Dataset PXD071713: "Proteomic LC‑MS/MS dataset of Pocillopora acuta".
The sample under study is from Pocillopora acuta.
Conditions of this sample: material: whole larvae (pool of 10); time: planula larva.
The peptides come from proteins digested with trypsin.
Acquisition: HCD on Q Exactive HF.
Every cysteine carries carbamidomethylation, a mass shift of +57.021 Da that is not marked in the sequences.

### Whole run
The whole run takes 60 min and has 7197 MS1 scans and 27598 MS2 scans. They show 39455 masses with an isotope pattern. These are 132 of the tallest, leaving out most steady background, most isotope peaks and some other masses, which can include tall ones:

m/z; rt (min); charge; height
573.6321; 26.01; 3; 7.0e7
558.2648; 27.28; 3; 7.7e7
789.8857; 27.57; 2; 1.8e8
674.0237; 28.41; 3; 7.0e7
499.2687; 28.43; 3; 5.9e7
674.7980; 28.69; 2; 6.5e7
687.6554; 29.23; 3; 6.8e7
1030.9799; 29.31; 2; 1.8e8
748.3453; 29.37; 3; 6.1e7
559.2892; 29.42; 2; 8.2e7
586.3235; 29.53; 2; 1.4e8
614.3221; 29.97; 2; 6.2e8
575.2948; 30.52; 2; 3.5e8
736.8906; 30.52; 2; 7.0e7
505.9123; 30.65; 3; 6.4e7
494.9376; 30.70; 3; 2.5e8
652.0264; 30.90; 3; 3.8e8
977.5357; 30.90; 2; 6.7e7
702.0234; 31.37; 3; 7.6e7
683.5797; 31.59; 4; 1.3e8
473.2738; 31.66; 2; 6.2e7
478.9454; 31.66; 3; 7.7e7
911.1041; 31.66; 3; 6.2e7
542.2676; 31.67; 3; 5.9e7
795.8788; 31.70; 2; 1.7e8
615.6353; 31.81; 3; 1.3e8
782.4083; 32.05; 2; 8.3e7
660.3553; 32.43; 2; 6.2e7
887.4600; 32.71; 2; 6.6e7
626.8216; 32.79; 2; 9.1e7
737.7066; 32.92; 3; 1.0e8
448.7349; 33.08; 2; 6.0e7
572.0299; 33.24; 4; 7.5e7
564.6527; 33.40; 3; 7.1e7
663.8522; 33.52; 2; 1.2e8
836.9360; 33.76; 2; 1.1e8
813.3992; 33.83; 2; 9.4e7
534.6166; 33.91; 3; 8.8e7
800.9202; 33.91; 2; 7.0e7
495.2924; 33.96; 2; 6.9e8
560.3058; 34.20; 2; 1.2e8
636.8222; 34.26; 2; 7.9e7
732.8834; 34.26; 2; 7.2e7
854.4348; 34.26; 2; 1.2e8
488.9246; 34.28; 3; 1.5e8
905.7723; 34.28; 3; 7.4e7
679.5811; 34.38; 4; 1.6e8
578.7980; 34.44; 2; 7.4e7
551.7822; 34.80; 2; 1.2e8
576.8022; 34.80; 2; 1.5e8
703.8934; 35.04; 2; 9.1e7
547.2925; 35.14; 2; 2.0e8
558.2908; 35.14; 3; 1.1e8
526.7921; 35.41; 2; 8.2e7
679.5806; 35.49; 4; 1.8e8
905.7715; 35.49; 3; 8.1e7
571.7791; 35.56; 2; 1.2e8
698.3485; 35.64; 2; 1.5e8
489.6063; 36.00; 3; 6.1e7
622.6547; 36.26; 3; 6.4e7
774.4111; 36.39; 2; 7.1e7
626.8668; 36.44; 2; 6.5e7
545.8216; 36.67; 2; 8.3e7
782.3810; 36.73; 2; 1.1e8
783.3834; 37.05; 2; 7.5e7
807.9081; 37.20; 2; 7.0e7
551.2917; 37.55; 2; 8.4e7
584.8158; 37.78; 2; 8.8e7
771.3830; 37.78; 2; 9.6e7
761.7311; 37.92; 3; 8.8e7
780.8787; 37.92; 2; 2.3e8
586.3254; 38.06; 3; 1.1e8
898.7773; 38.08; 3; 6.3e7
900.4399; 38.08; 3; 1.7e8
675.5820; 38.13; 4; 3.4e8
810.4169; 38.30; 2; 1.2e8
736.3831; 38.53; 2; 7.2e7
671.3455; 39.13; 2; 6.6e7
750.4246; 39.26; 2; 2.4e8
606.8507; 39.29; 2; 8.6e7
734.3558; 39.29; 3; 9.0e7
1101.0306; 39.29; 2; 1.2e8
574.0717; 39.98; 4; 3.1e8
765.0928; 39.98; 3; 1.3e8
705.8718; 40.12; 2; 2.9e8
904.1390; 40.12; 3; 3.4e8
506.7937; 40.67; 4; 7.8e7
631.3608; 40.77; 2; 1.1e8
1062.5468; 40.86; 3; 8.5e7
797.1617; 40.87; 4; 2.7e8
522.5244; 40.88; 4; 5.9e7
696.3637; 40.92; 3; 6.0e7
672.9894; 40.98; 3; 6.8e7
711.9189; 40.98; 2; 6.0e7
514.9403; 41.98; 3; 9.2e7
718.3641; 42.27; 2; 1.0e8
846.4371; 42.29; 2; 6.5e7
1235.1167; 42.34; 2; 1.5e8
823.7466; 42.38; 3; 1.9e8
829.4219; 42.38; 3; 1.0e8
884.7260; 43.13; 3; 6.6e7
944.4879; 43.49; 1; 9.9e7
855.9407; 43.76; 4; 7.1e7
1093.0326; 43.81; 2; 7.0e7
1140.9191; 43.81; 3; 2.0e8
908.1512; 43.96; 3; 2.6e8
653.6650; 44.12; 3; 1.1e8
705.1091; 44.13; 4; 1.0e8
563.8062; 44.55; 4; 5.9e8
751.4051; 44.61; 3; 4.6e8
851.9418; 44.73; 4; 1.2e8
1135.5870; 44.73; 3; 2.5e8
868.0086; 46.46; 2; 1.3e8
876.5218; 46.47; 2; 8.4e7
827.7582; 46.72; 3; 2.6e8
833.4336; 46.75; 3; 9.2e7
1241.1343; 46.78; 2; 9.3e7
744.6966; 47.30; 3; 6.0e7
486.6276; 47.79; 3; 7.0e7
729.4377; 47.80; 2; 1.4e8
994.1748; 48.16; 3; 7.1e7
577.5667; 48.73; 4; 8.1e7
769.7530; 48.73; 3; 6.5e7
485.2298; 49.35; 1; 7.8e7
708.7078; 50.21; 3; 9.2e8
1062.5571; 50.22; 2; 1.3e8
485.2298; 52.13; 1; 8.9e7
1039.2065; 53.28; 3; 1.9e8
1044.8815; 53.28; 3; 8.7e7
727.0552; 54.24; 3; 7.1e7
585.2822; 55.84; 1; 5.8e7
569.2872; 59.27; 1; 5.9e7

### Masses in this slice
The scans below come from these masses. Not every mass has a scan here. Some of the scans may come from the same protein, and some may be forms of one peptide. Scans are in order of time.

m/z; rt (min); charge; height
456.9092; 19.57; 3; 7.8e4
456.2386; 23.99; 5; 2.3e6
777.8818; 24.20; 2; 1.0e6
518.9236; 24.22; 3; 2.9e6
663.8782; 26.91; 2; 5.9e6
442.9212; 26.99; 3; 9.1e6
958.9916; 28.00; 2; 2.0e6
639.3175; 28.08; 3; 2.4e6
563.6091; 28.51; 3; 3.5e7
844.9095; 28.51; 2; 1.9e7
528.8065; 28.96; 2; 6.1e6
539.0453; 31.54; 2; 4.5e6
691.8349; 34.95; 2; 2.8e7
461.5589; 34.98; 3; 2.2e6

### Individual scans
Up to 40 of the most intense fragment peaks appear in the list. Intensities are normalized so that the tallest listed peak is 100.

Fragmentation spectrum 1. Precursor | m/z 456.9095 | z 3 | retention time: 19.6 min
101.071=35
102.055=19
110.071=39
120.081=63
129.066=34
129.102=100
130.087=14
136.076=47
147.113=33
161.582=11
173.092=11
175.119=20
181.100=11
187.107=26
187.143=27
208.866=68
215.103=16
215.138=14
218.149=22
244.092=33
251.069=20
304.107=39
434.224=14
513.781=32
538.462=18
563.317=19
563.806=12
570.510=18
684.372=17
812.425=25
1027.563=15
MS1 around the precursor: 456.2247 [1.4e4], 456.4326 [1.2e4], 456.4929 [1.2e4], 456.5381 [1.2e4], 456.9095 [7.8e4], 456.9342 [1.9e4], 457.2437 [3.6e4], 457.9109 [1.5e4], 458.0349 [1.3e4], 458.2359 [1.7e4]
Peak assignments:
ion	m/z
y1 +K	147.11
y2 +A	218.15
y4 +SE	434.22
y6 +HI	684.37
y7 +Q	812.43
y9^2+ +TI	513.78
y10^2+ +V	563.32
b2 +AG	129.07
b3 +D	244.09
y1-H2O	129.10
y1-NH3	130.09
a2	101.07
imm E	102.06
imm H	110.07
Likeliest peptide: AGDVTIQHISEAK
Match confidence: near certain, 99%
Protein: Uncharacterized protein (pdam_00001018, A0A3M6T619, Pocillopora damicornis)

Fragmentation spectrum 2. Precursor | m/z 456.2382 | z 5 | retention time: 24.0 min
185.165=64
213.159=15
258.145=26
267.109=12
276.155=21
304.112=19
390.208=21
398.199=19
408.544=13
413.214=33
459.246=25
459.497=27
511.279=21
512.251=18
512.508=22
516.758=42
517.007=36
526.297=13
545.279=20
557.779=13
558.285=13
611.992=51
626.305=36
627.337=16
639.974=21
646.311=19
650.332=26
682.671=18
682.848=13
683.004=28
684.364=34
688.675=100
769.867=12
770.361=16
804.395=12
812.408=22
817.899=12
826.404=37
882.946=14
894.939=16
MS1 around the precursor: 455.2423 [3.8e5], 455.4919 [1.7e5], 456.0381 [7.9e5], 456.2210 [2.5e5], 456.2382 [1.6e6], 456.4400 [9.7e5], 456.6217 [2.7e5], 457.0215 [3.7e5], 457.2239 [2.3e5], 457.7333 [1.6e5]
Peak assignments:
ion	m/z
y2 +EK	276.16
y3 +H	413.21
y4 +I	526.30
y6 +GT	684.36
y15^3+	611.99
y16^3+ +D	650.33
y17^3+ +D	688.68
b2 +VI	213.16
y2-H2O	258.15
y7-H2O^2+	398.20
a2	185.17
internal EH	267.11
Likeliest peptide: VIDDLRN(+0.98)TIREHEGTIHEK selected as M+1
Match confidence: likely, 80%
Lower-ranked matches: VIDDLRNTIREHEGTIHEK selected as M+2 - long shot, 10%
Protein: Uncharacterized protein (pdam_00001018, A0A3M6T619, Pocillopora damicornis)

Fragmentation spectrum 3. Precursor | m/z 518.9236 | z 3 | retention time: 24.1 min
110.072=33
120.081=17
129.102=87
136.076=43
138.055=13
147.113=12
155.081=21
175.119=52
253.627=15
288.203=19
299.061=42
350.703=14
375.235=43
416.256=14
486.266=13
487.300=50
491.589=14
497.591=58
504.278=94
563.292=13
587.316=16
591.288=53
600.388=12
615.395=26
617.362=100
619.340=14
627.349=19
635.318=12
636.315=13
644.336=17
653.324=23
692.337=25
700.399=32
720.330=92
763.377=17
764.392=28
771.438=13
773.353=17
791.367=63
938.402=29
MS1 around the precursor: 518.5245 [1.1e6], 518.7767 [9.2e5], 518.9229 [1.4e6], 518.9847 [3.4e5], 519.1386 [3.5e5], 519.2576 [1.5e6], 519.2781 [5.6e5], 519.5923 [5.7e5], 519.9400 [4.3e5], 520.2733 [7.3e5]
Peak assignments:
ion	m/z
y1 +R	175.12
y2 +L	288.20
y3 +S	375.24
y4 +E	504.28
y5 +I	617.36
y6 +M(+15.99)	764.39
b5	591.29
b6 +E	720.33
b7 +A	791.37
b8 +M(+15.99)	938.40
y4-H2O	486.27
y6-CH4SO	700.40
y7-CH4SO	771.44
b7-H2O	773.35
a5	563.29
a6	692.34
a7	763.38
precursor-CH4SO^3+	497.59
imm Y	136.08
Likeliest peptide: RYAEAEAM(+15.99)IESLR
Match confidence: near certain, 99%
Protein: Uncharacterized protein (pdam_00001018, A0A3M6T619, Pocillopora damicornis)

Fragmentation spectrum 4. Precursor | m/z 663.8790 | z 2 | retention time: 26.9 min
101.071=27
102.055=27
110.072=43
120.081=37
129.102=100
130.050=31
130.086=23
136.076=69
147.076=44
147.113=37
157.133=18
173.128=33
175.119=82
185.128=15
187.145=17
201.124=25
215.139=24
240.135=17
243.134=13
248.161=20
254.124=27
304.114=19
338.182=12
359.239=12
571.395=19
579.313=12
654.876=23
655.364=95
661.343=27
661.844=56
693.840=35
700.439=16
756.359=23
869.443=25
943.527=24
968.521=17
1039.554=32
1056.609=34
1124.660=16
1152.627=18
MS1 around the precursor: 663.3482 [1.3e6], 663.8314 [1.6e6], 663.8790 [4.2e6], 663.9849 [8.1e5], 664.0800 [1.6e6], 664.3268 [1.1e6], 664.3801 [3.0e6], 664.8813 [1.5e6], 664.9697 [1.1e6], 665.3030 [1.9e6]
Peak assignments:
ion	m/z
y1 +R	175.12
y3 +AI	359.24
y5 +LV	571.40
y6 +E	700.44
y8 +NE	943.53
y9 +L	1056.61
b6	756.36
b7 +L	869.44
b8 +V	968.52
b9 +A	1039.55
b10 +I	1152.63
b2-NH3	254.12
precursor-H2O^2+	654.88
precursor-NH3^2+	655.36
imm E	102.06
Likeliest peptide: NRLNEELVAIR
Match confidence: near certain, 99%
Protein: Uncharacterized protein (pdam_00001018, A0A3M6T619, Pocillopora damicornis)

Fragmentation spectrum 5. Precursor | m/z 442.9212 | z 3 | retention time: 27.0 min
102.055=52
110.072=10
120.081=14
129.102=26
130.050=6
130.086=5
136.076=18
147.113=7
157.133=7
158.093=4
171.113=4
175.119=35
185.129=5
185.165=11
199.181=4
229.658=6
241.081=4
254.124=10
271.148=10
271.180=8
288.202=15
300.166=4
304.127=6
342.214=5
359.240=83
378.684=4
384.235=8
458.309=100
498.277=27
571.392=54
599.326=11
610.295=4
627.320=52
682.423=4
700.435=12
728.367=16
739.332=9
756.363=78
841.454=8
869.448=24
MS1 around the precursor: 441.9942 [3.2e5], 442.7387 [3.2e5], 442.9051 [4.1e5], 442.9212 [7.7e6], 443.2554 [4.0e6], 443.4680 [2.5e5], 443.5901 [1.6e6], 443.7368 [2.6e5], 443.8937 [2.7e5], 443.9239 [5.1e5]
Same neutral mass as scan 4, in a different charge state and at about the same time. Recurring here: scan 4's b6, b7, y1, y3, y5 and y6.
Peak assignments:
ion	m/z
y1 +R	175.12
y2 +I	288.20
y3 +A	359.24
y4 +V	458.31
y4^2+	229.66
y5 +L	571.39
y6 +E	700.44
b2 +NR	271.15
b3 +L	384.24
b4 +N	498.28
b5 +E	627.32
b6 +E	756.36
b6^2+	378.68
b7 +L	869.45
y1-NH3	158.09
y3-NH3	342.21
y6-H2O	682.42
b2-NH3	254.12
b5-NH3	610.30
b6-NH3	739.33
a5	599.33
a6	728.37
a7	841.45
internal AI-CO	157.13
internal VA	171.11
internal AI	185.13
imm E	102.06
Likeliest peptide: NRLNEELVAIR
Match confidence: near certain, 99%
Protein: Uncharacterized protein (pdam_00001018, A0A3M6T619, Pocillopora damicornis)

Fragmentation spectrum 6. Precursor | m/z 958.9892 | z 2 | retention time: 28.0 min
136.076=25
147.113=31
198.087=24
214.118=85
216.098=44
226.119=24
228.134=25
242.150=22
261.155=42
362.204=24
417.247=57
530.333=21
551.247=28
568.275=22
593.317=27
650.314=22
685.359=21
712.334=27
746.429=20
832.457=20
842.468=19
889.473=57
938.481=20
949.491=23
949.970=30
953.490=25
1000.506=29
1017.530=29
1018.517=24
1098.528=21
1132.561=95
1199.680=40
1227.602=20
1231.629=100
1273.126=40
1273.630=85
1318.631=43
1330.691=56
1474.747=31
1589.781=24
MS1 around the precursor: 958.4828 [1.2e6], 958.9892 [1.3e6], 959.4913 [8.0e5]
Peak assignments:
ion	m/z
y1 +K	147.11
y3 +NT	362.20
b5	593.32
b8 +LEN	949.49
b12-H2O^2+	712.33
precursor-NH3^2+	949.97
Likeliest peptide: ARIHDLENEFESINTK selected as M+1
Match confidence: toss-up, 45%
Lower-ranked matches: none of these - toss-up, 55%
Protein: Uncharacterized protein (pdam_00001018, A0A3M6T619, Pocillopora damicornis), if the peptide is right

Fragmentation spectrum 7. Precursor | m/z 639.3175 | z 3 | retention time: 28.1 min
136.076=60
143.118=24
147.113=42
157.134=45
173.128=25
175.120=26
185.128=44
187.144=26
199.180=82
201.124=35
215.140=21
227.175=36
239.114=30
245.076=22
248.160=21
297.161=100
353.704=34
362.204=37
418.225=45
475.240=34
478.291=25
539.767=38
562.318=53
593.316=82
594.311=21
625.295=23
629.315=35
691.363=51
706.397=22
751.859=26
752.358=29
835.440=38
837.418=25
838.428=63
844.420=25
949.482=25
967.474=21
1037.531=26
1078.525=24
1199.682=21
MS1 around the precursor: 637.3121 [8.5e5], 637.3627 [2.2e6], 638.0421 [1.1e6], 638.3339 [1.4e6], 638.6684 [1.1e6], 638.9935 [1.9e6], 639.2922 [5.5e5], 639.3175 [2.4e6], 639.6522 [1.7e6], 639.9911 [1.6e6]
Peak assignments:
ion	m/z
y1 +K	147.11
y2 +T	248.16
y3 +N	362.20
y5 +SI	562.32
y6 +E	691.36
y7 +F	838.43
y8 +E	967.47
b4	478.29
b5 +D	593.32
b5^2+	297.16
b6 +L	706.40
b6^2+	353.70
b7 +E	835.44
b7^2+	418.23
b8 +N	949.48
b8^2+	475.24
b9 +E	1078.53
b9^2+	539.77
internal SI-CO	173.13
internal SI	201.12
Likeliest peptide: ARIHDLENEFESINTK
Match confidence: very likely, 90%
Protein: Uncharacterized protein (pdam_00001018, A0A3M6T619, Pocillopora damicornis)

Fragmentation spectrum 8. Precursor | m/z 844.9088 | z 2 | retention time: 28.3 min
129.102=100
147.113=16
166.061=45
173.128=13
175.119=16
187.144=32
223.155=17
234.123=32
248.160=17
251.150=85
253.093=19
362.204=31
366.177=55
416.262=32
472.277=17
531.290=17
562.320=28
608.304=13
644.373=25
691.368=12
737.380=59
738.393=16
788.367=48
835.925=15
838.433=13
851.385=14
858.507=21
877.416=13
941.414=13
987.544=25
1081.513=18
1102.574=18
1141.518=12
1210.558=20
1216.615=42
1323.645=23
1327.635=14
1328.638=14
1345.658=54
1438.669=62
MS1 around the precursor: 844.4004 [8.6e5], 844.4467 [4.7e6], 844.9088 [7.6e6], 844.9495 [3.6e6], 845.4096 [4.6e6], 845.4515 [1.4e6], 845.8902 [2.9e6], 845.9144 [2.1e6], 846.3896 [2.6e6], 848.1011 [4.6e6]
Relative to scan 7, this peptide measures about 227.13 Da lighter. The peaks in common include scan 7's y1, y2, y3, y5, y6 and y7. Shifted by that mass: that scan's b7 to 608.30 (b5 here), b9 to 851.39 (b7 here).
Peak assignments:
ion	m/z
y1 +K	147.11
y2 +T	248.16
y3 +N	362.20
y5 +SI	562.32
y6 +E	691.37
y7 +F	838.43
y9 +NE	1081.51
y10 +E	1210.56
y11 +L	1323.65
y12 +D	1438.67
y13^2+ +H	788.37
b2 +IH	251.15
b3 +D	366.18
b5 +LE	608.30
b7 +NE	851.39
y1-H2O	129.10
a2	223.16
internal HD	253.09
Likeliest peptide: IHDLENEFESINTK
Match confidence: near certain, 99%
Protein: Uncharacterized protein (pdam_00001018, A0A3M6T619, Pocillopora damicornis)
Another precursor seems to contribute: TLKENDETILDLQR, 2+, precursor 844.45. Ions: y1 175.12, y3 416.26, b4 472.28, y4 531.29, y5 644.37, y7 858.51, y8 987.54, y9 1102.57, y10 1216.62, y11 1345.66

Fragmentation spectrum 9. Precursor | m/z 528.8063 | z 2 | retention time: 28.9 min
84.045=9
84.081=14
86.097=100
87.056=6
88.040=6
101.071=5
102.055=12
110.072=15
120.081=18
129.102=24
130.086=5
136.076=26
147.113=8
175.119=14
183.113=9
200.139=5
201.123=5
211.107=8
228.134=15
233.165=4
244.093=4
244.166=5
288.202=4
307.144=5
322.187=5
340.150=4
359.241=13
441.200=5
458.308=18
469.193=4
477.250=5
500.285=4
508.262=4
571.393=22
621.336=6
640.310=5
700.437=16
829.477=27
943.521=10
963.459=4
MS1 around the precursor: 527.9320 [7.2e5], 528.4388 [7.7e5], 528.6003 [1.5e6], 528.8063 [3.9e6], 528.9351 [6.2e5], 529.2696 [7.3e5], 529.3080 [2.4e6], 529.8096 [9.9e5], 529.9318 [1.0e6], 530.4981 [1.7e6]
Compared with scan 5, this peptide measures about 270.14 Da lighter. The peaks in common include scan 5's y1, y2, y3, y4, y5 and y6. Shifted by that mass: that scan's b4 to 228.13 (b2 here).
Peak assignments:
ion	m/z
y1 +R	175.12
y2 +I	288.20
y3 +A	359.24
y4 +V	458.31
y5 +L	571.39
y6 +E	700.44
y7 +E	829.48
y8 +N	943.52
b2 +LN	228.13
b2-NH3	211.11
b3-NH3	340.15
b4-NH3	469.19
a2	200.14
internal NE	244.09
imm E-H2O	84.05
imm L/I	86.10
imm N	87.06
imm E	102.06
Likeliest peptide: LNEELVAIR
Match confidence: near certain, 99%
Protein: Uncharacterized protein (pdam_00001018, A0A3M6T619, Pocillopora damicornis)

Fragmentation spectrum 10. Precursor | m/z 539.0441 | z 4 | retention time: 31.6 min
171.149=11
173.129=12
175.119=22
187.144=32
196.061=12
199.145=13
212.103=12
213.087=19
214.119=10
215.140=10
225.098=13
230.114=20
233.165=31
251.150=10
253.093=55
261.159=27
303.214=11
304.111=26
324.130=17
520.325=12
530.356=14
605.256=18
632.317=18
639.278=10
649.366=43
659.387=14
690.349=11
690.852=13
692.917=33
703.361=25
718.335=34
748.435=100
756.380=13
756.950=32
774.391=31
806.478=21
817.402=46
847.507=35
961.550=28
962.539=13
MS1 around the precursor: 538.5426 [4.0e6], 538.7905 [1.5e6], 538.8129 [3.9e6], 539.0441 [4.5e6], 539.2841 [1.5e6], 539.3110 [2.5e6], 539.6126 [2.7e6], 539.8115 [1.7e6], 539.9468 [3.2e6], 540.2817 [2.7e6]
Peak assignments:
ion	m/z
y1 +R	175.12
y2 +K	303.21
y5 +ENL	659.39
y11^2+	692.92
y12^2+ +Q	756.95
y13^2+ +V	806.48
b2 +DH	253.09
b3 +A	324.13
b6 +SEV	639.28
b12^2+	690.35
y12-NH3^2+	748.44
a2	225.10
b12^2+ isotope	690.85
Likeliest peptide: DHASEVQTLRLEIENLKR selected as M+2
Match confidence: near certain, 99%
Protein: Uncharacterized protein (pdam_00001018, A0A3M6T619, Pocillopora damicornis)

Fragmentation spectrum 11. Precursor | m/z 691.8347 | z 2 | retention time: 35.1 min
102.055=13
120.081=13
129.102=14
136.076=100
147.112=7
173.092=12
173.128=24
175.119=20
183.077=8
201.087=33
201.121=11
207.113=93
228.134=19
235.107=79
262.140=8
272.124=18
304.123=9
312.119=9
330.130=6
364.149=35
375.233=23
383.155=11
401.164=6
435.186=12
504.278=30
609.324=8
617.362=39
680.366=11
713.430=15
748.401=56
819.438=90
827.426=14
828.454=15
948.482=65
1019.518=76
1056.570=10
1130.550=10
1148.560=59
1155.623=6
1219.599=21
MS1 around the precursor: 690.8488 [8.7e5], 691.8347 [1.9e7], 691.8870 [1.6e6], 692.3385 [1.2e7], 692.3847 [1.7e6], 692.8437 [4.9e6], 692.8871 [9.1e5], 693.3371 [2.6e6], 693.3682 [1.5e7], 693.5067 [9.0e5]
Compared with scan 3, the neutral mass is about 172.09 Da lighter. Recurring here: scan 3's y1, y3, y4 and y5.
Peak assignments:
ion	m/z
y1 +R	175.12
y3 +SL	375.23
y4 +E	504.28
y5 +I	617.36
y6 +M	748.40
y7 +A	819.44
y8 +E	948.48
y9 +A	1019.52
y10 +E	1148.56
y11 +A	1219.60
b2 +YA	235.11
b3 +E	364.15
b4 +A	435.19
y10-H2O	1130.55
a2	207.11
internal AE-CO	173.09
internal SL-CO	173.13
internal AE-H2O	183.08
internal AE	201.09
internal SL	201.12
internal AEA	272.12
internal EAE-H2O	312.12
internal EAE	330.13
internal AEAE	401.16
imm E	102.06
imm Y	136.08
Likeliest peptide: YAEAEAMIESLR
Match confidence: near certain, 99%
Protein: Uncharacterized protein (pdam_00001018, A0A3M6T619, Pocillopora damicornis)

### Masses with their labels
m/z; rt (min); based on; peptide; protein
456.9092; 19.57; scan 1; AGDVTIQHISEAK; Uncharacterized protein (A0A3M6T619)
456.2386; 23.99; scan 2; VIDDLRN(+0.98)TIREHEGTIHEK selected as M+1 (uncertain); Uncharacterized protein (A0A3M6T619)
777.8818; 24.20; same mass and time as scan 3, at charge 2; RYAEAEAM(+15.99)IESLR; Uncharacterized protein (A0A3M6T619)
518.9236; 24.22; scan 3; RYAEAEAM(+15.99)IESLR; Uncharacterized protein (A0A3M6T619)
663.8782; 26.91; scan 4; NRLNEELVAIR; Uncharacterized protein (A0A3M6T619)
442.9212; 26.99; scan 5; NRLNEELVAIR; Uncharacterized protein (A0A3M6T619)
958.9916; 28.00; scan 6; ARIHDLENEFESINTK selected as M+1 (only a guess); Uncharacterized protein (A0A3M6T619), if the peptide is right
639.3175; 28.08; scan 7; ARIHDLENEFESINTK; Uncharacterized protein (A0A3M6T619)
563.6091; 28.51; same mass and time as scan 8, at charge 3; IHDLENEFESINTK; Uncharacterized protein (A0A3M6T619)
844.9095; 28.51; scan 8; IHDLENEFESINTK; Uncharacterized protein (A0A3M6T619)
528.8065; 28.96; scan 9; LNEELVAIR; Uncharacterized protein (A0A3M6T619)
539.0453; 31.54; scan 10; DHASEVQTLRLEIENLKR selected as M+2; Uncharacterized protein (A0A3M6T619)
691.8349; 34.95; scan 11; YAEAEAMIESLR; Uncharacterized protein (A0A3M6T619)
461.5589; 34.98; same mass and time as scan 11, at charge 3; YAEAEAMIESLR; Uncharacterized protein (A0A3M6T619)

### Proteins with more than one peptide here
- Scans 1, 2, 3, 4, 5, 7, 8, 9, 10 and 11: 9 peptides of Uncharacterized protein (pdam_00001018, A0A3M6T619, Pocillopora damicornis). These scans cover residues 37-49, 72-89, 106-116, 349-361, 404-419 and 566-584 of its 2782 residues. Scan 6 may belong here too.